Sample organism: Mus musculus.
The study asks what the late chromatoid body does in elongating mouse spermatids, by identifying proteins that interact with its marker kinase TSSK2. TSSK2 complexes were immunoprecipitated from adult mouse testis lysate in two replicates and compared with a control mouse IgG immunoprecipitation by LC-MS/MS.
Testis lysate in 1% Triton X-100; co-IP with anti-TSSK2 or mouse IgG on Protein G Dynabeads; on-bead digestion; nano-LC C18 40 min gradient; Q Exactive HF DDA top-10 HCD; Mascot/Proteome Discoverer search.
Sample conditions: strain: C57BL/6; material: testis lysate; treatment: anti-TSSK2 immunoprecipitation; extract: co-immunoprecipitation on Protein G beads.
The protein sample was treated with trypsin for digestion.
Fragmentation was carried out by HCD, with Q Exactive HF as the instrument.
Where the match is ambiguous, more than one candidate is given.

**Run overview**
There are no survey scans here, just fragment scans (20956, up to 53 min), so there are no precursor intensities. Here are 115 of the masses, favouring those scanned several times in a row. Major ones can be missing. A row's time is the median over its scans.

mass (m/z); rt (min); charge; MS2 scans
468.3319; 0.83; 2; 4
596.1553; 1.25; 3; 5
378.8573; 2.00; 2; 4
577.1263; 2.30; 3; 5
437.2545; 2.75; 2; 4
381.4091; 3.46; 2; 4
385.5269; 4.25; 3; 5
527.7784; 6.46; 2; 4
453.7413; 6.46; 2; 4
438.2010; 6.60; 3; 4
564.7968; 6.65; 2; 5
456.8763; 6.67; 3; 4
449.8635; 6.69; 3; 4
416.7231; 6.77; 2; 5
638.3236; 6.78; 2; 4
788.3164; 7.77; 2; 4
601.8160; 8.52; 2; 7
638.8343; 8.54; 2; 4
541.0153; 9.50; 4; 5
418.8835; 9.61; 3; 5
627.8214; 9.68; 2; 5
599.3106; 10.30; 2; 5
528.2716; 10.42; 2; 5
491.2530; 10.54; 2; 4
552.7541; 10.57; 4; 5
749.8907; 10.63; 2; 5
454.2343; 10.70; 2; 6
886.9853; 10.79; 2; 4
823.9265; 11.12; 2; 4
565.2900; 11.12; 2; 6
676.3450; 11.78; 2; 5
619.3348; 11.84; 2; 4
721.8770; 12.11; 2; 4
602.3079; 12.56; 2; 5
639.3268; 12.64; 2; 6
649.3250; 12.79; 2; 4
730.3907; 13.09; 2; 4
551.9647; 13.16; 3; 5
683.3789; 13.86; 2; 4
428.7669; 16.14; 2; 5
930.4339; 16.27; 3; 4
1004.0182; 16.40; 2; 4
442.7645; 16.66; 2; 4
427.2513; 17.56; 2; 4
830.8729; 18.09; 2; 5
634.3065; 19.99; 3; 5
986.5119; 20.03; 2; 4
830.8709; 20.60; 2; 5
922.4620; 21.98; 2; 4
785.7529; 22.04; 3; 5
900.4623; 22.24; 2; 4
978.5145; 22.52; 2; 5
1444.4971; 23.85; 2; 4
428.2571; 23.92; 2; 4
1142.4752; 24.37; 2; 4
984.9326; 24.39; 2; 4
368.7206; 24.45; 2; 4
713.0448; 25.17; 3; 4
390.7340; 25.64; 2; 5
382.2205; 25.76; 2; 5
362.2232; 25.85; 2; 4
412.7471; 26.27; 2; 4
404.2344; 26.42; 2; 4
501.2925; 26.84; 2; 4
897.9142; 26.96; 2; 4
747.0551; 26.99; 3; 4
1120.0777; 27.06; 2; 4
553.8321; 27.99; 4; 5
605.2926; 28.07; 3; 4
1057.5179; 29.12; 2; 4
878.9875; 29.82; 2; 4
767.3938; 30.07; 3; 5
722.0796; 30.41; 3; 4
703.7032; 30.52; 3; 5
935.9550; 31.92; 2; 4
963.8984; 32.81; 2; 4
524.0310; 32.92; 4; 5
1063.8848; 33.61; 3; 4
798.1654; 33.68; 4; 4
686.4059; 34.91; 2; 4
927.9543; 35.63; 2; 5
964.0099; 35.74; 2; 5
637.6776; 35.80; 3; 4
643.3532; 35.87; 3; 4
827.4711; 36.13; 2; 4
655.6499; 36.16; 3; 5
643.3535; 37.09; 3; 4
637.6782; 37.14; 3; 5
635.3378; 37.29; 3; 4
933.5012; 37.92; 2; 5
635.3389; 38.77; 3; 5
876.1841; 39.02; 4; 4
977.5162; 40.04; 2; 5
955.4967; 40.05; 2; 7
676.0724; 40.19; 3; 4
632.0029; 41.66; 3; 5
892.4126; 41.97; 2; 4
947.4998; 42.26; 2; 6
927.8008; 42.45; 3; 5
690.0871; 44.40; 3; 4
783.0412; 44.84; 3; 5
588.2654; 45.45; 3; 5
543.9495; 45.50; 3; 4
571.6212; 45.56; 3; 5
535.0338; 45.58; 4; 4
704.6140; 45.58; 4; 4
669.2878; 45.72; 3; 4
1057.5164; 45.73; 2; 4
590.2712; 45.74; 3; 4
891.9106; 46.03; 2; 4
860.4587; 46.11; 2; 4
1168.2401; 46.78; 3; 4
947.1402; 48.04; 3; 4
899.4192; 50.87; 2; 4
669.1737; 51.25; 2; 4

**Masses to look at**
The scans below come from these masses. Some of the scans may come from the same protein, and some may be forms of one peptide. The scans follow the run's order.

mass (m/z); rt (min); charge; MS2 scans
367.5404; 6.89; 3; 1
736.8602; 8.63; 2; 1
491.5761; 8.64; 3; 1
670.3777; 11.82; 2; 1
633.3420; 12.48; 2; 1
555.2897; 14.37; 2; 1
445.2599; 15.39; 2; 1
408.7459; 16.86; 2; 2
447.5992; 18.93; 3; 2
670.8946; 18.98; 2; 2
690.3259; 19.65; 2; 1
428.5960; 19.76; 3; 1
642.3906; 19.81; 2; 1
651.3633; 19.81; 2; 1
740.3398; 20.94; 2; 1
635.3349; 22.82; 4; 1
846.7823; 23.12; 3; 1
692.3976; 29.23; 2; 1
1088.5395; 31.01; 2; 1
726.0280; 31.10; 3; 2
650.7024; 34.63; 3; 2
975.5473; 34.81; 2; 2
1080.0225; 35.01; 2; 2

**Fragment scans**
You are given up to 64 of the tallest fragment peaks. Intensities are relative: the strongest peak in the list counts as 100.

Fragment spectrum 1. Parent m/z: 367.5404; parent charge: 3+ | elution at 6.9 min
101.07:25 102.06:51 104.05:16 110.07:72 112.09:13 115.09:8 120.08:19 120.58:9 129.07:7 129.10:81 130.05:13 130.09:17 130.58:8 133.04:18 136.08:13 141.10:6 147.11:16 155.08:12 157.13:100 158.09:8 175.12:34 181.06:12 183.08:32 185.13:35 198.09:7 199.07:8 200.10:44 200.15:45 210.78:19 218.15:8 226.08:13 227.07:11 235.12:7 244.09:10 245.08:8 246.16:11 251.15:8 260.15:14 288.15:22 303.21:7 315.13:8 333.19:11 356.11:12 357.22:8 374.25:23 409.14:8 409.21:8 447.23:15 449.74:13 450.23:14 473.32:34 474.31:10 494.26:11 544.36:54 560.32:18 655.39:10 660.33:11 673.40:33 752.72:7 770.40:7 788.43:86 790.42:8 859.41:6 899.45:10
Marked peaks:
* 147.11 = y1 +K
* 218.15 = y2 +A
* 374.25 = y3 +R
* 473.32 = y4 +V
* 544.36 = y5 +A
* 673.40 = y6 +E
* 788.43 = y7 +D
* 494.26 = y9²⁺ +AQ
* 185.13 = b2 +LA
* 129.10 = y1-H2O
* 130.09 = y1-NH3
* 357.22 = y3-NH3
* 655.39 = y6-H2O
* 899.45 = y8-NH3
* 449.74 = y8-H2O²⁺
* 450.23 = y8-NH3²⁺
* 157.13 = a2
* 315.13 = internal-AQD
* 101.07 = immonium Q
* 102.06 = immonium E
* 112.09 = immonium R-NH3
Peptide: LAQDEAVRAK (confidence 99%)
Protein: Testis-specific serine kinase substrate (Tsks, O54887)

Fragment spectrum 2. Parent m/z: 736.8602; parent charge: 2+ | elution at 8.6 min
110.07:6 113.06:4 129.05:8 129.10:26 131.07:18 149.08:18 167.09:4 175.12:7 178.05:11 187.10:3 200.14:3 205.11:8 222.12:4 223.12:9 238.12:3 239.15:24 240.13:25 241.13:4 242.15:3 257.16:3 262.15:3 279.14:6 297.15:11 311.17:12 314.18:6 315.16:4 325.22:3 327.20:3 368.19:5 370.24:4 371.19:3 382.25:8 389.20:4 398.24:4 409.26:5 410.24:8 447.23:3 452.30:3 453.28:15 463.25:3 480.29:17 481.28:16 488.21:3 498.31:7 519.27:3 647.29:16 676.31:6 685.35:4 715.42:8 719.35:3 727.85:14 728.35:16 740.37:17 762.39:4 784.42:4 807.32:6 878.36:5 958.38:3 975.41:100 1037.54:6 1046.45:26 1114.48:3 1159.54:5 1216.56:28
Marked peaks:
* 175.12 = y1 +R
* 647.29 = y5
* 807.32 = y6 +C[+57.0215]
* 878.36 = y7 +A
* 975.41 = y8 +P
* 488.21 = y8²⁺
* 1046.45 = y9 +A
* 1159.54 = y10 +L
* 1216.56 = y11 +G
* 257.16 = b2 +QK
* 314.18 = b3 +G
* 498.31 = b5 +LA
* 958.38 = y8-NH3
* 239.15 = b2-H2O
* 240.13 = b2-NH3
* 297.15 = b3-NH3
* 409.26 = b4-H2O
* 410.24 = b4-NH3
* 480.29 = b5-H2O
* 481.28 = b5-NH3
* 727.85 = parent-H2O²⁺
* 728.35 = parent-NH3²⁺
* 242.15 = internal-GLA
* 370.24 = internal-KGLA
Peptide: QKGLAPAC[+57.0215]PSC[+57.0215]QR (confidence 99%)
Protein: Testis-specific serine kinase substrate (Tsks, O54887)

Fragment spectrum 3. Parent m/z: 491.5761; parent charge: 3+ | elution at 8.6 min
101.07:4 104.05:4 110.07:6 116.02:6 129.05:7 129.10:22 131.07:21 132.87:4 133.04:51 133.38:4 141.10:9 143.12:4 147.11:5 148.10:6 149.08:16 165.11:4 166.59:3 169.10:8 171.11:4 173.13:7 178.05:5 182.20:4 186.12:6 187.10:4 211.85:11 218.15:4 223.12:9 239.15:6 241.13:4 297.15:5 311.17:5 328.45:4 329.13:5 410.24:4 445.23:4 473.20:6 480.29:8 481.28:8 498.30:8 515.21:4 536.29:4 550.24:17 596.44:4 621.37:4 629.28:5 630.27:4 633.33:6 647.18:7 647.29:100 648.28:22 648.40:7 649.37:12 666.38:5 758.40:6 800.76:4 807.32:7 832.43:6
The same neutral mass as scan 2, at another charge and at about the same time. Recurring here: that scan's b5, y5 and y6.
Marked peaks:
* 550.24 = y4
* 647.29 = y5 +P
* 807.32 = y6 +C[+57.0215]
* 498.30 = b5
* 666.38 = b7 +PA
* 629.28 = y5-H2O
* 630.27 = y5-NH3
* 515.21 = y9-NH3²⁺
* 239.15 = b2-H2O
* 297.15 = b3-NH3
* 149.08 = b3-NH3²⁺
* 410.24 = b4-NH3
* 480.29 = b5-H2O
* 481.28 = b5-NH3
* 649.37 = b7-NH3
* 101.07 = a1
* 141.10 = internal-AP-CO
* 143.12 = internal-GL-CO
* 169.10 = internal-AP
* 171.11 = internal-GL
* 186.12 = internal-KG
* 133.04 = immonium C(cam)
Peptide: QKGLAPAC[+57.0215]PSC[+57.0215]QR (confidence 90%)
Protein: Testis-specific serine kinase substrate (Tsks, O54887)

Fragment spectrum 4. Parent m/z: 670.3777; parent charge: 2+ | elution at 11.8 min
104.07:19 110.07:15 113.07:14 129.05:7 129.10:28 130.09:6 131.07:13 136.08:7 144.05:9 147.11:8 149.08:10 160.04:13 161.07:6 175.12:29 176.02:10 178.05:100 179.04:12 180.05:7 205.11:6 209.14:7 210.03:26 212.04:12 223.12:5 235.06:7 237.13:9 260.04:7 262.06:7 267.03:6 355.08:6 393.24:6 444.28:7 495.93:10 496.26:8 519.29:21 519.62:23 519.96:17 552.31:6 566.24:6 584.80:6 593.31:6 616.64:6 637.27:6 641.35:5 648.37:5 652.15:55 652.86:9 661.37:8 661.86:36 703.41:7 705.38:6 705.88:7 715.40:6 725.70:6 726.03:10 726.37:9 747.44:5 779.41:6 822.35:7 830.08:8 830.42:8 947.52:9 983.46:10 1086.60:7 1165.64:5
Marked peaks:
* 175.12 = y1 +R
* 747.44 = y7
* 947.52 = y9 +AE
* 552.31 = y10²⁺ +R
* 237.13 = b2 +HV
* 393.24 = b3 +R
* 593.31 = b5 +AE
* 1165.64 = b11
* 1086.60 = y10-NH3
* 209.14 = a2
* 661.37 = parent-H2O²⁺
* 661.86 = parent-NH3²⁺
* 110.07 = immonium H
Peptide: HVRAEALSSTLR (confidence 90%)
Protein: Testis-specific serine kinase substrate (Tsks, O54887)

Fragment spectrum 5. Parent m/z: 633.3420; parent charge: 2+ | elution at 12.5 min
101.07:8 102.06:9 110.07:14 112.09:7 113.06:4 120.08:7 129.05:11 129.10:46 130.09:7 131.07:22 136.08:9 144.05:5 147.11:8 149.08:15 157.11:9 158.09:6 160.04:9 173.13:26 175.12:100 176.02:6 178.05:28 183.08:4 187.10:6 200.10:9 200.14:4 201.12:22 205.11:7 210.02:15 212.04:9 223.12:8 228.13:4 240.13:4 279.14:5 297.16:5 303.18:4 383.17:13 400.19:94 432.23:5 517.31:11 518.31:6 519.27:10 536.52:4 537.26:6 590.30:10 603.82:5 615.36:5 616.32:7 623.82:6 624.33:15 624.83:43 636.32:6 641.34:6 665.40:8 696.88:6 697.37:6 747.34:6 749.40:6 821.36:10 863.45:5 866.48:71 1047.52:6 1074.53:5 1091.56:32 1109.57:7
Marked peaks:
* 175.12 = y1 +R
* 866.48 = y7
* 1109.57 = y10 +GAD
* 400.19 = b4
* 537.26 = b5 +H
* 636.32 = b6 +V
* 749.40 = b7 +L
* 863.45 = b8 +N
* 432.23 = b8²⁺
* 1091.56 = b10 +LD
* 157.11 = y1-H2O
* 158.09 = y1-NH3
* 383.17 = b4-NH3
* 1074.53 = b10-NH3
* 624.33 = parent-H2O²⁺
* 624.83 = parent-NH3²⁺
* 200.14 = internal-LN-CO
* 228.13 = internal-LN
* 110.07 = immonium H
* 112.09 = immonium R-NH3
Peptide: RGADHVLNLDR (confidence 99%)
Protein: Testis-specific serine kinase substrate (Tsks, O54887)

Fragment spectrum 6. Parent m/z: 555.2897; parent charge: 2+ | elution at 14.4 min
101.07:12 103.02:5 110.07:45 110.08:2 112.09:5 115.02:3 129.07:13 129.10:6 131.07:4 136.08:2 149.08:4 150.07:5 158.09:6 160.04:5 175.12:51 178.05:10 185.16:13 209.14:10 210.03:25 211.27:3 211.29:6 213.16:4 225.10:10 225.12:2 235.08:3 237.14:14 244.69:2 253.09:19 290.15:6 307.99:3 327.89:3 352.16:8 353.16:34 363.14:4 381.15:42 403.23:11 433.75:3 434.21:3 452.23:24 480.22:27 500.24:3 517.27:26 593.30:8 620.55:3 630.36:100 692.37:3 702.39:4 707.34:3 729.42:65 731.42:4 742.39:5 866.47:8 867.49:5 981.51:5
Compared with scan 5, the neutral mass is about 156.10 Da lighter. Shared peaks include scan 5's y1 and y7. Shifted by that mass: that scan's b5 to 381.15 (b4 here), b6 to 480.22 (b5 here), b7 to 593.30 (b6 here), b8 to 707.34 (b7 here).
Marked peaks:
* 175.12 = y1 +R
* 290.15 = y2 +D
* 403.23 = y3 +L
* 517.27 = y4 +N
* 630.36 = y5 +L
* 729.42 = y6 +V
* 866.47 = y7 +H
* 433.75 = y7²⁺
* 981.51 = y8 +D
* 129.07 = b2 +GA
* 381.15 = b4 +DH
* 480.22 = b5 +V
* 593.30 = b6 +L
* 707.34 = b7 +N
* 158.09 = y1-NH3
* 500.24 = y4-NH3
* 363.14 = b4-H2O
* 101.07 = a2
* 353.16 = a4
* 452.23 = a5
* 185.16 = internal-VL-CO
* 209.14 = internal-HV-CO
* 213.16 = internal-VL
* 225.10 = internal-DH-CO
* 237.14 = internal-HV
* 253.09 = internal-DH
* 352.16 = internal-DHV
* 110.07 = immonium H
* 112.09 = immonium R-NH3
Peptide: GADHVLNLDR (confidence 99%)
Protein: Testis-specific serine kinase substrate (Tsks, O54887)

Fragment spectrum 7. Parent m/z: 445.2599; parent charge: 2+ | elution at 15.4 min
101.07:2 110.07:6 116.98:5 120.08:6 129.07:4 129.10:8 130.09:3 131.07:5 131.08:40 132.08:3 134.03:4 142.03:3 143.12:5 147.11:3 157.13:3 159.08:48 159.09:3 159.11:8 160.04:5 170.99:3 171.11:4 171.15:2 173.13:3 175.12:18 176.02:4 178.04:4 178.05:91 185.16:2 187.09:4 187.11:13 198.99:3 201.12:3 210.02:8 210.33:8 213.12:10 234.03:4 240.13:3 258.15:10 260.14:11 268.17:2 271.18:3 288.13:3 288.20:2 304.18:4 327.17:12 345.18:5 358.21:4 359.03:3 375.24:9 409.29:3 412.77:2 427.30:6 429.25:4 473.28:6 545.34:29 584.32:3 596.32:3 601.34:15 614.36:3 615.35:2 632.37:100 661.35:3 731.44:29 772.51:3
Marked peaks:
* 175.12 = y1 +R
* 288.20 = y2 +L
* 375.24 = y3 +S
* 545.34 = y5 +VA
* 632.37 = y6 +S
* 731.44 = y7 +V
* 159.08 = b2 +SA
* 258.15 = b3 +V
* 345.18 = b4 +S
* 271.18 = y2-NH3
* 358.21 = y3-NH3
* 429.25 = y4-NH3
* 614.36 = y6-H2O
* 615.35 = y6-NH3
* 240.13 = b3-H2O
* 327.17 = b4-H2O
* 131.08 = a2
* 143.12 = internal-AV-CO
* 159.11 = internal-VS-CO
* 171.11 = internal-AV
* 173.13 = internal-SL-CO
* 187.11 = internal-VS
* 201.12 = internal-SL
Peptide: SAVSVASLR (confidence 99%)
Protein: Testis-specific serine kinase substrate (Tsks, O54887)

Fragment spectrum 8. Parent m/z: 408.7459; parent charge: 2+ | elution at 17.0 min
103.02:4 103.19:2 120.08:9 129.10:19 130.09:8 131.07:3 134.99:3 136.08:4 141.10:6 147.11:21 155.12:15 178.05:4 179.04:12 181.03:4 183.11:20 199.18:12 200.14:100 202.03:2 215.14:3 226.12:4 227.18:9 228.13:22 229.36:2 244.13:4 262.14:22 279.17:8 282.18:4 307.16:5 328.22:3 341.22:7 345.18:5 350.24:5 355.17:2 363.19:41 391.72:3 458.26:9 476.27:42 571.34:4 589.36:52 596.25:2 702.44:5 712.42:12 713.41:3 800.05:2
Marked peaks:
* 147.11 = y1 +K
* 262.14 = y2 +D
* 363.19 = y3 +T
* 476.27 = y4 +L
* 589.36 = y5 +L
* 702.44 = y6 +L
* 228.13 = b2 +NL
* 341.22 = b3 +L
* 129.10 = y1-H2O
* 130.09 = y1-NH3
* 244.13 = y2-H2O
* 345.18 = y3-H2O
* 458.26 = y4-H2O
* 571.34 = y5-H2O
* 200.14 = a2
* 199.18 = internal-LL-CO
* 215.14 = internal-LT
* 227.18 = internal-LL
* 328.22 = internal-LLT
Peptide: NLLLTDK (confidence 99%)
Protein: Testis-specific serine kinase substrate (Tsks, O54887)

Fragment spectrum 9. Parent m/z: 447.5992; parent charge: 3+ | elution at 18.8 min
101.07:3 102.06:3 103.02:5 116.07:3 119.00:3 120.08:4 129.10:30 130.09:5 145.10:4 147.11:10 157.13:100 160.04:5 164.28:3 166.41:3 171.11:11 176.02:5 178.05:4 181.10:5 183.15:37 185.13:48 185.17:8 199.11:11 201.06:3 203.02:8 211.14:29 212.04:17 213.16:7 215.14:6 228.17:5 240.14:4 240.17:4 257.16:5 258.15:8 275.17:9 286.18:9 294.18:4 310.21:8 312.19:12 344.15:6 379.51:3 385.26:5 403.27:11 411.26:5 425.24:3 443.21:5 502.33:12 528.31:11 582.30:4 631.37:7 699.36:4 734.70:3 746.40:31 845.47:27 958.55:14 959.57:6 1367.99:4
Marked peaks:
* 147.11 = y1 +K
* 275.17 = y2 +Q
* 403.27 = y3 +K
* 502.33 = y4 +V
* 631.37 = y5 +E
* 746.40 = y6 +D
* 845.47 = y7 +V
* 958.55 = y8 +L
* 528.31 = y9²⁺ +P
* 185.13 = b2 +AL
* 286.18 = b3 +T
* 129.10 = y1-H2O
* 130.09 = y1-NH3
* 257.16 = y2-H2O
* 258.15 = y2-NH3
* 385.26 = y3-H2O
* 157.13 = a2
* 171.11 = internal-TP-CO
* 181.10 = internal-TP-H2O
* 183.15 = internal-PL-CO
* 185.17 = internal-LV-CO
* 199.11 = internal-TP
* 211.14 = internal-PL
* 213.16 = internal-LV
* 215.14 = internal-LT
* 228.17 = internal-VK
* 294.18 = internal-LTP-H2O
* 310.21 = internal-PLV
* 312.19 = internal-LTP
* 344.15 = internal-VDE
* 411.26 = internal-TPLV
* 425.24 = internal-PLVD
* 443.21 = internal-VDEV
* 101.07 = immonium Q
* 102.06 = immonium E
Peptide: ALTPLVDEVKQK (confidence 99%)
Protein: Testis-specific serine kinase substrate (Tsks, O54887)

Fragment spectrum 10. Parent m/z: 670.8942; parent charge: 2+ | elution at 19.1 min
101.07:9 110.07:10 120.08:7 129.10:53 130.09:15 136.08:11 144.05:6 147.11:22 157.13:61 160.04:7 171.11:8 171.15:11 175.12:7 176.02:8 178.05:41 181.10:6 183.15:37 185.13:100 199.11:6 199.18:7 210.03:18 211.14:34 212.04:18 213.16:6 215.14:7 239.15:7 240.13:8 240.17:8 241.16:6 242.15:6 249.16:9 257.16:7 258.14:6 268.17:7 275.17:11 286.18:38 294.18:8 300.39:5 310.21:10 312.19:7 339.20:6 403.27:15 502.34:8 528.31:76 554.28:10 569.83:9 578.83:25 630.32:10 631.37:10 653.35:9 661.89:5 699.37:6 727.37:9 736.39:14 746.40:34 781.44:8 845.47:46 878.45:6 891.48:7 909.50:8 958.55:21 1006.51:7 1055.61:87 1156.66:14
Same neutral mass as scan 9, at another charge and at about the same time. Recurring here: that scan's y2, y3, y4, y5, y6, y7, y8 and y9²⁺.
Marked peaks:
* 147.11 = y1 +K
* 275.17 = y2 +Q
* 403.27 = y3 +K
* 502.34 = y4 +V
* 631.37 = y5 +E
* 746.40 = y6 +D
* 845.47 = y7 +V
* 958.55 = y8 +L
* 1055.61 = y9 +P
* 528.31 = y9²⁺
* 1156.66 = y10 +T
* 578.83 = y10²⁺
* 185.13 = b2 +AL
* 286.18 = b3 +T
* 129.10 = y1-H2O
* 130.09 = y1-NH3
* 257.16 = y2-H2O
* 258.14 = y2-NH3
* 569.83 = y10-H2O²⁺
* 268.17 = b3-H2O
* 157.13 = a2
* 661.89 = parent-H2O²⁺
* 171.11 = internal-TP-CO
* 181.10 = internal-TP-H2O
* 183.15 = internal-PL-CO
* 199.11 = internal-TP
* 211.14 = internal-PL
* 213.16 = internal-LV
* 215.14 = internal-LT
* 294.18 = internal-LTP-H2O
* 310.21 = internal-PLV
* 312.19 = internal-LTP
* 554.28 = internal-PLVDE
* 653.35 = internal-PLVDEV
* 101.07 = immonium Q
Peptide: ALTPLVDEVKQK (confidence 99%)
Protein: Testis-specific serine kinase substrate (Tsks, O54887)

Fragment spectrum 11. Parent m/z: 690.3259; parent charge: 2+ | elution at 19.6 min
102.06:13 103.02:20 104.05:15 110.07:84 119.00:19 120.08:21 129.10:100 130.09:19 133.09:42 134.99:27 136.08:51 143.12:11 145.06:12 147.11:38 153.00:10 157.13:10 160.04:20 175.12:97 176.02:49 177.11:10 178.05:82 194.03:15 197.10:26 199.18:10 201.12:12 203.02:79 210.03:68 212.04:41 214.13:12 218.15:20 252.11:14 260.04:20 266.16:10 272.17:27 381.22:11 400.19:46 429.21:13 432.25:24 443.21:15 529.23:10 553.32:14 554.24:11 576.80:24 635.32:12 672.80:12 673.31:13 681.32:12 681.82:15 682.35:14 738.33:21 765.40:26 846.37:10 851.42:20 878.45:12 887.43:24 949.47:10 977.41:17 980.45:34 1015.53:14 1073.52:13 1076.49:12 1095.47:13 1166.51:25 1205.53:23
Marked peaks:
* 175.12 = y1 +R
* 635.32 = y5
* 738.33 = y6 +C
* 851.42 = y7 +L
* 980.45 = y8 +E
* 1095.47 = y9 +D
* 1166.51 = y10 +A
* 214.13 = b2 +GR
* 400.19 = b4 +AD
* 529.23 = b5 +E
* 846.37 = b8 +LCT
* 977.41 = b9 +M
* 1076.49 = b10 +V
* 1205.53 = b11 +E
* 197.10 = b2-NH3
* 681.32 = parent-H2O²⁺
* 102.06 = immonium E
* 104.05 = immonium M
* 681.82 = parent-H2O²⁺ iso1
Peptide: GRADELCTMVER (confidence 99%)
Protein: Testis-specific serine kinase substrate (Tsks, O54887)

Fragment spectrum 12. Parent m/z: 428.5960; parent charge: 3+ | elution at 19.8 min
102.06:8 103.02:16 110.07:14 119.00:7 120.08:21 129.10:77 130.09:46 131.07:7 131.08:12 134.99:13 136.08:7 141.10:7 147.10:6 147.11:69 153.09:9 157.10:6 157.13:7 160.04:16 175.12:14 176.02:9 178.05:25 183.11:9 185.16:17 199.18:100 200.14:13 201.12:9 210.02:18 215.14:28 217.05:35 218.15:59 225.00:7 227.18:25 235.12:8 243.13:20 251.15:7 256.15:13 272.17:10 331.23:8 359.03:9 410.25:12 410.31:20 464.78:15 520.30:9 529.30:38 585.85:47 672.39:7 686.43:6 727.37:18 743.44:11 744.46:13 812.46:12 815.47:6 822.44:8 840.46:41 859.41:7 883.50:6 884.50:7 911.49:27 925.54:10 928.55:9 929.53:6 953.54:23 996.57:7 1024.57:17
Marked peaks:
* 147.11 = y1 +K
* 218.15 = y2 +A
* 331.23 = y3 +L
* 686.43 = y6 +RQA
* 815.47 = y7 +E
* 928.55 = y8 +L
* 464.78 = y8²⁺
* 529.30 = y9²⁺ +E
* 585.85 = y10²⁺ +L
* 227.18 = b2 +IL
* 953.54 = b8
* 129.10 = y1-H2O
* 130.09 = y1-NH3
* 200.14 = y2-H2O
* 201.12 = y2-NH3
* 520.30 = y9-H2O²⁺
* 199.18 = a2
* 925.54 = a8
* 102.06 = immonium E
Peptide: ILELERQALAK (confidence 99%)
Protein: Testis-specific serine kinase substrate (Tsks, O54887)

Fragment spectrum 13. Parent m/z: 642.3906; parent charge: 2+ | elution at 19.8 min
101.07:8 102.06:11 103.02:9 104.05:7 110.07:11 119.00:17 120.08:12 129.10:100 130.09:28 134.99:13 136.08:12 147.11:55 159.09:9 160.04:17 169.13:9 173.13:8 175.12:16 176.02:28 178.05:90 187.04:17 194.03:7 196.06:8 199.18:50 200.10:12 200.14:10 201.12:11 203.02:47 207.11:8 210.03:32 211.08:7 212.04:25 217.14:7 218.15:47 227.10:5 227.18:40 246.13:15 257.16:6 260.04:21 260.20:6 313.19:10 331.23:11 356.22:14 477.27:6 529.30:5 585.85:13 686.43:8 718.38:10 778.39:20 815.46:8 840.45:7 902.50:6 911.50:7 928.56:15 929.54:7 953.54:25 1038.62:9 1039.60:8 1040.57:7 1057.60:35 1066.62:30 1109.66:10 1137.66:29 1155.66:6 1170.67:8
The same neutral mass as scan 12, at another charge and at about the same time. Recurring here: that scan's y1, y2, y3, y6, y7, y8, y9²⁺ and y10²⁺.
Marked peaks:
* 147.11 = y1 +K
* 218.15 = y2 +A
* 331.23 = y3 +L
* 686.43 = y6 +RQA
* 815.46 = y7 +E
* 928.56 = y8 +L
* 1057.60 = y9 +E
* 529.30 = y9²⁺
* 1170.67 = y10 +L
* 585.85 = y10²⁺
* 227.18 = b2 +IL
* 356.22 = b3 +E
* 953.54 = b8
* 477.27 = b8²⁺
* 1066.62 = b9 +L
* 1137.66 = b10 +A
* 129.10 = y1-H2O
* 130.09 = y1-NH3
* 200.14 = y2-H2O
* 201.12 = y2-NH3
* 1040.57 = y9-NH3
* 199.18 = a2
* 1109.66 = a10
* 313.19 = internal-QAL
* 101.07 = immonium Q
* 102.06 = immonium E
Peptide: ILELERQALAK (confidence 99%)
Protein: Testis-specific serine kinase substrate (Tsks, O54887)

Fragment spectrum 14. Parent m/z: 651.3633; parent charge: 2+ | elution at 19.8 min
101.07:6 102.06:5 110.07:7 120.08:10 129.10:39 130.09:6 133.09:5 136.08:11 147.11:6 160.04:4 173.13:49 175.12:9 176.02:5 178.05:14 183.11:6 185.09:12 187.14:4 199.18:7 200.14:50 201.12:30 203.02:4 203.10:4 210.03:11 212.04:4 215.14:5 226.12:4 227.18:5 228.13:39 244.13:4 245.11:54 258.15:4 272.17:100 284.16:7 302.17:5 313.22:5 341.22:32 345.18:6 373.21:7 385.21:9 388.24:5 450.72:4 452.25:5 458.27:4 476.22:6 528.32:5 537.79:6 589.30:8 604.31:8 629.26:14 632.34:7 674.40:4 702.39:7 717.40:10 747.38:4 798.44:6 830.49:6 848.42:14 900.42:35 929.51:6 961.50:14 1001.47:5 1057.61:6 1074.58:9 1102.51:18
Relative to scan 8, this peptide measures about 485.23 Da heavier. Shared peaks include scan 8's b2 and b3. Moved by the same mass: that scan's y1 to 632.34 (y5 here), y2 to 747.38 (y6 here), y3 to 848.42 (y7 here), y4 to 961.50 (y8 here), y5 to 1074.58 (y9 here).
Marked peaks:
* 245.11 = y2 +PE
* 373.21 = y3 +K
* 632.34 = y5 +KM
* 747.38 = y6 +D
* 848.42 = y7 +T
* 961.50 = y8 +L
* 1074.58 = y9 +L
* 537.79 = y9²⁺
* 228.13 = b2 +NL
* 341.22 = b3 +L
* 929.51 = b8
* 1057.61 = b9 +K
* 200.14 = a2
* 313.22 = a3
* 345.18 = internal-TDK
* 388.24 = internal-KMK
* 476.22 = internal-TDKM
* 102.06 = immonium E
Peptide: NLLLTDKMKPE (confidence 99%)
Protein: Testis-specific serine kinase substrate (Tsks, O54887)

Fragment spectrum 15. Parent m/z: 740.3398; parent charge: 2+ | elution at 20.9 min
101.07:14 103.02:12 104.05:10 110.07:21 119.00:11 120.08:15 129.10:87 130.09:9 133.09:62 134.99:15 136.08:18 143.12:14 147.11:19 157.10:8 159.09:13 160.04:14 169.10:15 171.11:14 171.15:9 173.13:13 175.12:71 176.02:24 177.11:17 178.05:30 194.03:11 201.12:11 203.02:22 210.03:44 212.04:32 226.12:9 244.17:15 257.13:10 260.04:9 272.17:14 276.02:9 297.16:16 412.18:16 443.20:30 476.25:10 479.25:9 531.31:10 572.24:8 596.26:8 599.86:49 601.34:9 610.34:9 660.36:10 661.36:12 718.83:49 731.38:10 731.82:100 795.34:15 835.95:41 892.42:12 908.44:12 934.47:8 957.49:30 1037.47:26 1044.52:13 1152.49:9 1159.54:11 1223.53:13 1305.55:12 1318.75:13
Marked peaks:
* 175.12 = y1 +R
* 795.34 = y6
* 908.44 = y7 +L
* 1037.47 = y8 +E
* 1152.49 = y9 +D
* 1223.53 = y10 +A
* 257.13 = b2 +[+43.0058]-GR
* 443.20 = b4 +AD
* 572.24 = b5 +E
* 1305.55 = b11
* 731.82 = parent-NH3²⁺
* 104.05 = immonium M
Peptide: [+43.0058]-GRADELC[+57.0215]TMVER (confidence 80%)
Protein: Testis-specific serine kinase substrate (Tsks, O54887), if the peptide is right

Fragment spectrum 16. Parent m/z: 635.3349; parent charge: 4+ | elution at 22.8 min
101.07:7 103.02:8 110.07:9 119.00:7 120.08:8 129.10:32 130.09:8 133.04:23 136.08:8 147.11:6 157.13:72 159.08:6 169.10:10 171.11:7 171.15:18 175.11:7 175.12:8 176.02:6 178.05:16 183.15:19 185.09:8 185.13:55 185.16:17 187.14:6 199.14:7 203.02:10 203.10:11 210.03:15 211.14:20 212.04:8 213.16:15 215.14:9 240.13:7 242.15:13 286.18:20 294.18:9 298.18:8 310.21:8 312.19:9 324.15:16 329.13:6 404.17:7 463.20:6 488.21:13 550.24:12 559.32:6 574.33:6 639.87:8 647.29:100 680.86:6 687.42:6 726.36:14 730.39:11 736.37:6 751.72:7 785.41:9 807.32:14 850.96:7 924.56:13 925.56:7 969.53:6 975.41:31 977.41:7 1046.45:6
Against scan 3, the neutral mass is about 1065.60 Da heavier. Recurring here: scan 3's y4, y5 and y6.
Marked peaks:
* 175.12 = y1 +R
* 463.20 = y3 +C[+57.0215]Q
* 550.24 = y4 +S
* 647.29 = y5 +P
* 324.15 = y5²⁺
* 807.32 = y6 +C[+57.0215]
* 404.17 = y6²⁺
* 975.41 = y8 +PA
* 488.21 = y8²⁺
* 1046.45 = y9 +A
* 751.72 = y20³⁺
* 185.13 = b2 +AL
* 286.18 = b3 +T
* 157.13 = a2
* 169.10 = internal-AP
* 171.11 = internal-GL
* 183.15 = internal-PL-CO
* 185.09 = internal-PS
* 185.16 = internal-LV-CO
* 187.14 = internal-LT-CO
* 211.14 = internal-PL
* 213.16 = internal-LV
* 215.14 = internal-LT
* 240.13 = internal-APA
* 242.15 = internal-GLA
* 294.18 = internal-LTP-H2O
* 310.21 = internal-PLV
* 312.19 = internal-LTP
* 329.13 = internal-PAC[+57.0215]
* 101.07 = immonium Q
* 133.04 = immonium C(cam)
Peptide: ALTPLVDEVKQKGLAPAC[+57.0215]PSC[+57.0215]QR (confidence 90%)
Protein: Testis-specific serine kinase substrate (Tsks, O54887)

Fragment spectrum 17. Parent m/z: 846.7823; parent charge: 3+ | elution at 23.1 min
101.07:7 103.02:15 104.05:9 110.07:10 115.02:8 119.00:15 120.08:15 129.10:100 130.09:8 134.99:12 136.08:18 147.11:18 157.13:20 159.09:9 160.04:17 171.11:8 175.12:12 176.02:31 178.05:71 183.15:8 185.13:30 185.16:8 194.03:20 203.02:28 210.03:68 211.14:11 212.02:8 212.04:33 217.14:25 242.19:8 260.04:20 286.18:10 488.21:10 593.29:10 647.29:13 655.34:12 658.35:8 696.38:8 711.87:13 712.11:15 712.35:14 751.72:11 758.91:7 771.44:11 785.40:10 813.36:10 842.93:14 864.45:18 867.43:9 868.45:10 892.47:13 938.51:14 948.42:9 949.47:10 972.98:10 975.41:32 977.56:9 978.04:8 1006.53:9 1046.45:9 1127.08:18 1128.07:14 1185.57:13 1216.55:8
Same neutral mass as scan 16, in a different charge state and at about the same time. Shared peaks include that scan's b2, b3, y1, y5, y8, y8²⁺, y9 and y20³⁺.
Marked peaks:
* 175.12 = y1 +R
* 647.29 = y5
* 975.41 = y8 +PAC[+57.0215]
* 488.21 = y8²⁺
* 1046.45 = y9 +A
* 1216.55 = y11 +GL
* 1127.08 = y20²⁺
* 751.72 = y20³⁺
* 785.40 = y21³⁺ +T
* 185.13 = b2 +AL
* 286.18 = b3 +T
* 938.51 = b9
* 157.13 = a2
* 101.07 = immonium Q
Peptide: ALTPLVDEVKQKGLAPAC[+57.0215]PSC[+57.0215]QR (confidence 90%)
Protein: Testis-specific serine kinase substrate (Tsks, O54887)

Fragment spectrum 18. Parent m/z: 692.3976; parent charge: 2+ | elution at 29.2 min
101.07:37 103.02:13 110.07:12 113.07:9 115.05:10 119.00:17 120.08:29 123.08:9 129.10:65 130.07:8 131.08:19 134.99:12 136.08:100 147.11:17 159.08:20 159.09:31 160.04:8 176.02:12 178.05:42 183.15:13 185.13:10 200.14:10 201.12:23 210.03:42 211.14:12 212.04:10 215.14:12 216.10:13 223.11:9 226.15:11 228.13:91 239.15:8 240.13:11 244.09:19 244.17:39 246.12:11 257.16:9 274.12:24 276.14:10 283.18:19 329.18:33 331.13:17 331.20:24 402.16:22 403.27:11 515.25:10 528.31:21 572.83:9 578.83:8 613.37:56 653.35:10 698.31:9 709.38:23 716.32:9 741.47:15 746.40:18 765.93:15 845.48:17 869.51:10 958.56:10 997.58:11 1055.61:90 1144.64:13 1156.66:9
Against scan 9, the neutral mass is about 43.00 Da heavier. The peaks in common include scan 9's y1, y3, y6, y7, y8 and y9²⁺. Moved by the same mass: scan 9's b2 to 228.13, b3 to 329.18.
Marked peaks:
* 147.11 = y1 +K
* 403.27 = y3 +KQ
* 746.40 = y6 +DEV
* 845.48 = y7 +V
* 958.56 = y8 +L
* 1055.61 = y9 +P
* 528.31 = y9²⁺
* 1156.66 = y10 +T
* 578.83 = y10²⁺
* 115.05 = b1 +[+43.0058]-A
* 228.13 = b2 +L
* 329.18 = b3 +T
* 129.10 = y1-H2O
* 257.16 = y2-H2O
* 613.37 = y5-H2O
* 200.14 = a2
* 653.35 = internal-PLVDEV
* 101.07 = immonium Q
Peptide: [+43.0058]-ALTPLVDEVKQK (confidence 75%)
Protein: Testis-specific serine kinase substrate (Tsks, O54887), if the peptide is right

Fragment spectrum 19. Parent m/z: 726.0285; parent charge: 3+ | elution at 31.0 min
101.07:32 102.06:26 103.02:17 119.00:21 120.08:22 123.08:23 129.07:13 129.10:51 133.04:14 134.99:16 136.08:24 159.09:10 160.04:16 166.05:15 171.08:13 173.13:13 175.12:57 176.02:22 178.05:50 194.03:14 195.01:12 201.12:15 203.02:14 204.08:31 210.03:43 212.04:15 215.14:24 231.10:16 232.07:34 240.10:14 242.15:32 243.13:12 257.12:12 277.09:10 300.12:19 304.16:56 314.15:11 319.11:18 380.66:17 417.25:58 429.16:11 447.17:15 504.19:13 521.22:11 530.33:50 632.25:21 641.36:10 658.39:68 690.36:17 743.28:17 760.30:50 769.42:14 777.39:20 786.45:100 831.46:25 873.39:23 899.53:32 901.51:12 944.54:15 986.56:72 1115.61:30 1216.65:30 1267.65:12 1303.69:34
Marked peaks:
* 175.12 = y1 +R
* 304.16 = y2 +E
* 417.25 = y3 +L
* 530.33 = y4 +L
* 658.39 = y5 +Q
* 786.45 = y6 +Q
* 899.53 = y7 +L
* 986.56 = y8 +S
* 1115.61 = y9 +E
* 1216.65 = y10 +T
* 1303.69 = y11 +S
* 232.07 = b2 +C[+57.0215]A
* 319.11 = b3 +S
* 447.17 = b4 +Q
* 504.19 = b5 +G
* 632.25 = b6 +Q
* 873.39 = b8 +QL
* 641.36 = y5-NH3
* 769.42 = y6-NH3
* 429.16 = b4-H2O
* 743.28 = b7-NH3
* 133.04 = a1
* 204.08 = a2
* 173.13 = internal-LS-CO
* 201.12 = internal-LS
* 215.14 = internal-LE-CO
* 231.10 = internal-TE
* 242.15 = internal-QL
* 243.13 = internal-LE
* 257.12 = internal-QQ
* 314.15 = internal-QGQ
* 101.07 = immonium Q
* 102.06 = immonium E
Peptide: C[+57.0215]ASQGQQLSTESLQQLLER (confidence 99%)
Protein: Testis-specific serine kinase substrate (Tsks, O54887)

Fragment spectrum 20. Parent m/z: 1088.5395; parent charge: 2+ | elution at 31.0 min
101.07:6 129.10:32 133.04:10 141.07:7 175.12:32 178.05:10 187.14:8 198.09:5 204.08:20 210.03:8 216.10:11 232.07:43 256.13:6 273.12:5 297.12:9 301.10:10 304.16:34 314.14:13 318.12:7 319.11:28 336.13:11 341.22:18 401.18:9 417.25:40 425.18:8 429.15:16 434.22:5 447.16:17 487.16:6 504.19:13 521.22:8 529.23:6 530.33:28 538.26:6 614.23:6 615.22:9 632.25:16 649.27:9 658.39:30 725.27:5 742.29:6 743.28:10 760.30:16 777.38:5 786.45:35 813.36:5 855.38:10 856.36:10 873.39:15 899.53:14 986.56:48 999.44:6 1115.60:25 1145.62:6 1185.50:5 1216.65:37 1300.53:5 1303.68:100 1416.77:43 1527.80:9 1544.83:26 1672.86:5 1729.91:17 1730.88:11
Same neutral mass as scan 19, in a different charge state and at about the same time. The peaks in common include that scan's y4, y5, y6, y7, y8, y9, y10 and y11.
Marked peaks:
* 175.12 = y1 +R
* 304.16 = y2 +E
* 417.25 = y3 +L
* 530.33 = y4 +L
* 658.39 = y5 +Q
* 786.45 = y6 +Q
* 899.53 = y7 +L
* 986.56 = y8 +S
* 1115.60 = y9 +E
* 1216.65 = y10 +T
* 1303.68 = y11 +S
* 1416.77 = y12 +L
* 1544.83 = y13 +Q
* 1729.91 = y15 +GQ
* 232.07 = b2 +C[+57.0215]A
* 319.11 = b3 +S
* 447.16 = b4 +Q
* 504.19 = b5 +G
* 632.25 = b6 +Q
* 760.30 = b7 +Q
* 873.39 = b8 +L
* 1527.80 = y13-NH3
* 301.10 = b3-H2O
* 429.15 = b4-H2O
* 487.16 = b5-NH3
* 614.23 = b6-H2O
* 615.22 = b6-NH3
* 742.29 = b7-H2O
* 743.28 = b7-NH3
* 855.38 = b8-H2O
* 856.36 = b8-NH3
* 133.04 = a1
* 204.08 = a2
* 198.09 = internal-SQ-H2O
* 216.10 = internal-SQ
* 273.12 = internal-SQG
* 314.14 = internal-QGQ
* 401.18 = internal-SQGQ
* 101.07 = immonium Q
Peptide: C[+57.0215]ASQGQQLSTESLQQLLER (confidence 99%)
Protein: Testis-specific serine kinase substrate (Tsks, O54887)

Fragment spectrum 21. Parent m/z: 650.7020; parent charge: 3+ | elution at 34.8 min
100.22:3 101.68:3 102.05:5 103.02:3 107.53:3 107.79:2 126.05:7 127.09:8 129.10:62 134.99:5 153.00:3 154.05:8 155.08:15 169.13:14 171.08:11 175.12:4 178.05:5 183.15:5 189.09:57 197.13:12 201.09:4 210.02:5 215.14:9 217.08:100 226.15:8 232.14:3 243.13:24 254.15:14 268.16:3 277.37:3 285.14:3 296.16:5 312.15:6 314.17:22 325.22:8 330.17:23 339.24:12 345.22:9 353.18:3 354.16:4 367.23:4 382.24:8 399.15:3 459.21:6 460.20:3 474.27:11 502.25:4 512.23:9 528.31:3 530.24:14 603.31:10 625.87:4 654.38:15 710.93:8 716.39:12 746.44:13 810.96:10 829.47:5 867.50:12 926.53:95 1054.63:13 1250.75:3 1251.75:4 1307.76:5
Marked peaks:
* 175.12 = y1 +R
* 232.14 = y2 +G
* 345.22 = y3 +L
* 474.27 = y4 +E
* 603.31 = y5 +E
* 716.39 = y6 +L
* 829.47 = y7 +I
* 926.53 = y8 +P
* 1054.63 = y9 +K
* 1250.75 = y11 +PV
* 625.87 = y11²⁺
* 1307.76 = y12 +G
* 654.38 = y12²⁺
* 710.93 = y13²⁺ +L
* 746.44 = y14²⁺ +A
* 810.96 = y15²⁺ +E
* 867.50 = y16²⁺ +L
* 217.08 = b2 +SE
* 330.17 = b3 +L
* 459.21 = b4 +E
* 530.24 = b5 +A
* 312.15 = b3-H2O
* 512.23 = b5-H2O
* 189.09 = a2
* 127.09 = internal-GP-CO
* 155.08 = internal-GP
* 169.13 = internal-PV-CO
* 197.13 = internal-PV
* 201.09 = internal-EA
* 215.14 = internal-EL-CO
* 226.15 = internal-KP
* 243.13 = internal-EL
* 254.15 = internal-GPV
* 268.16 = internal-LGP
* 296.16 = internal-LEA-H2O
* 314.17 = internal-LEA
* 325.22 = internal-PVK
* 339.24 = internal-KPI
* 367.23 = internal-LGPV
* 382.24 = internal-GPVK
* 102.05 = immonium E
* 1251.75 = y11 iso1
Peptide: SELEALGPVKPILEELGR (confidence 99%)
Protein: Testis-specific serine kinase substrate (Tsks, O54887)

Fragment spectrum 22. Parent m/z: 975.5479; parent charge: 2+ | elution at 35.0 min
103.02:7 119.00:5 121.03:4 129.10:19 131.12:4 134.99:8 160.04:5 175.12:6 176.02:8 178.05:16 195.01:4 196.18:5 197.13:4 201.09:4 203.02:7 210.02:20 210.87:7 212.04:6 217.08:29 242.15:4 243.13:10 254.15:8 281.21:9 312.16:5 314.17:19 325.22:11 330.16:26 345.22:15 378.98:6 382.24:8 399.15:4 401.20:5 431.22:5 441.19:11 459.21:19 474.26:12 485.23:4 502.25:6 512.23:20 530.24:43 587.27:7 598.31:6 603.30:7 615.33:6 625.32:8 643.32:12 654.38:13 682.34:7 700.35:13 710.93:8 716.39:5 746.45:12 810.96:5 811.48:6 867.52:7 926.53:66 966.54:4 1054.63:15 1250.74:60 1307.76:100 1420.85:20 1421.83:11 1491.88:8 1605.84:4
Same neutral mass as scan 21, in a different charge state and at about the same time. Shared peaks include scan 21's y9, y11, y12, y12²⁺, y13²⁺, y14²⁺, y15²⁺ and y16²⁺.
Marked peaks:
* 175.12 = y1 +R
* 345.22 = y3 +LG
* 474.26 = y4 +E
* 603.30 = y5 +E
* 716.39 = y6 +L
* 926.53 = y8 +PI
* 1054.63 = y9 +K
* 1250.74 = y11 +PV
* 1307.76 = y12 +G
* 654.38 = y12²⁺
* 1420.85 = y13 +L
* 710.93 = y13²⁺
* 1491.88 = y14 +A
* 746.45 = y14²⁺
* 810.96 = y15²⁺ +E
* 867.52 = y16²⁺ +L
* 217.08 = b2 +SE
* 330.16 = b3 +L
* 459.21 = b4 +E
* 530.24 = b5 +A
* 643.32 = b6 +L
* 700.35 = b7 +G
* 312.16 = b3-H2O
* 441.19 = b4-H2O
* 512.23 = b5-H2O
* 625.32 = b6-H2O
* 682.34 = b7-H2O
* 431.22 = a4
* 502.25 = a5
* 615.33 = a6
* 966.54 = parent-H2O²⁺
* 197.13 = internal-PV
* 201.09 = internal-EA
* 242.15 = internal-ALG
* 243.13 = internal-EL
* 254.15 = internal-GPV
* 314.17 = internal-LEA
* 325.22 = internal-PVK
* 382.24 = internal-GPVK
Peptide: SELEALGPVKPILEELGR (confidence 99%)
Protein: Testis-specific serine kinase substrate (Tsks, O54887)

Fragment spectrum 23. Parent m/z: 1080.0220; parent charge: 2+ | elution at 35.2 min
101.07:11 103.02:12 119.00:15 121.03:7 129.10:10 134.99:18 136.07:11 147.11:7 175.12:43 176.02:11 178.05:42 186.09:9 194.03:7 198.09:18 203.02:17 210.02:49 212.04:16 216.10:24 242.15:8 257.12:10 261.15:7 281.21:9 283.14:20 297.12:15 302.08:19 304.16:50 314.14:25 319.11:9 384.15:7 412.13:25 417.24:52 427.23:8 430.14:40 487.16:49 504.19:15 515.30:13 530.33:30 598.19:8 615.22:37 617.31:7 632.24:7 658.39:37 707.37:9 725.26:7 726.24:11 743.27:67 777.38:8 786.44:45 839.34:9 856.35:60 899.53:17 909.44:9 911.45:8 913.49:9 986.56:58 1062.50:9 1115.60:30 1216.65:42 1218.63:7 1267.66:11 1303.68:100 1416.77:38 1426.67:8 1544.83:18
Against scan 19, this peptide measures about 17.03 Da lighter. The peaks in common include that scan's y4, y5, y6, y7, y8, y9, y10 and y11. Shifted by that mass: that scan's b3 to 302.08, b4 to 430.14, b5 to 487.16, b6 to 615.22, b8 to 856.35.
Marked peaks:
* 175.12 = y1 +R
* 304.16 = y2 +E
* 417.24 = y3 +L
* 530.33 = y4 +L
* 658.39 = y5 +Q
* 786.44 = y6 +Q
* 899.53 = y7 +L
* 986.56 = y8 +S
* 1115.60 = y9 +E
* 1216.65 = y10 +T
* 1303.68 = y11 +S
* 1416.77 = y12 +L
* 1544.83 = y13 +Q
* 302.08 = b3 +C[+39.9949]AS
* 430.14 = b4 +Q
* 487.16 = b5 +G
* 615.22 = b6 +Q
* 743.27 = b7 +Q
* 856.35 = b8 +L
* 412.13 = b4-H2O
* 598.19 = b6-NH3
* 725.26 = b7-H2O
* 726.24 = b7-NH3
* 839.34 = b8-NH3
* 186.09 = internal-QG
* 198.09 = internal-SQ-H2O
* 216.10 = internal-SQ
* 242.15 = internal-QL
* 257.12 = internal-QQ
* 314.14 = internal-QGQ
* 427.23 = internal-GQQL
* 101.07 = immonium Q
Peptide: C[+39.9949]ASQGQQLSTESLQQLLER (confidence 70%)
Protein: Testis-specific serine kinase substrate (Tsks, O54887), if the peptide is right

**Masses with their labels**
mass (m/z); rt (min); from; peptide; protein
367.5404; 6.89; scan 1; LAQDEAVRAK; Tsks
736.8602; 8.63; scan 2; QKGLAPAC[+57.0215]PSC[+57.0215]QR; Tsks
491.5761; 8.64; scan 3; QKGLAPAC[+57.0215]PSC[+57.0215]QR; Tsks
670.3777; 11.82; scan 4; HVRAEALSSTLR; Tsks
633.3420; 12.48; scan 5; RGADHVLNLDR; Tsks
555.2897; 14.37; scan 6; GADHVLNLDR; Tsks
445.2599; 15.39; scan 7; SAVSVASLR; Tsks
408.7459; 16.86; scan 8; NLLLTDK; Tsks
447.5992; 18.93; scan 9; ALTPLVDEVKQK; Tsks
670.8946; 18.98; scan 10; ALTPLVDEVKQK; Tsks
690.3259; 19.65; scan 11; GRADELCTMVER; Tsks
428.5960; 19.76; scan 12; ILELERQALAK; Tsks
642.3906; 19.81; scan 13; ILELERQALAK; Tsks
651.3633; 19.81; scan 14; NLLLTDKMKPE; Tsks
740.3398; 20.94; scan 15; [+43.0058]-GRADELC[+57.0215]TMVER (uncertain); Tsks, if the peptide is right
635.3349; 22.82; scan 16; ALTPLVDEVKQKGLAPAC[+57.0215]PSC[+57.0215]QR; Tsks
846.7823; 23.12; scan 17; ALTPLVDEVKQKGLAPAC[+57.0215]PSC[+57.0215]QR; Tsks
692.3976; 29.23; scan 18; [+43.0058]-ALTPLVDEVKQK (uncertain); Tsks, if the peptide is right
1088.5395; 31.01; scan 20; C[+57.0215]ASQGQQLSTESLQQLLER; Tsks
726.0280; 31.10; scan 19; C[+57.0215]ASQGQQLSTESLQQLLER; Tsks
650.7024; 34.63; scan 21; SELEALGPVKPILEELGR; Tsks
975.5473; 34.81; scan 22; SELEALGPVKPILEELGR; Tsks
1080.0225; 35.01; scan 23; C[+39.9949]ASQGQQLSTESLQQLLER (uncertain); Tsks, if the peptide is right

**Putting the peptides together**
- Scans 1, 2, 3, 4, 5, 6, 7, 8, 9, 10, 11, 12, 13, 14, 16, 17, 19, 20, 21 and 22: 14 peptides of Testis-specific serine kinase substrate (Tsks, O54887). These scans cover residues 381-419, 426-436, 445-486 and 491-534 of its 585 residues. Scans 15, 18 and 23 may belong here too.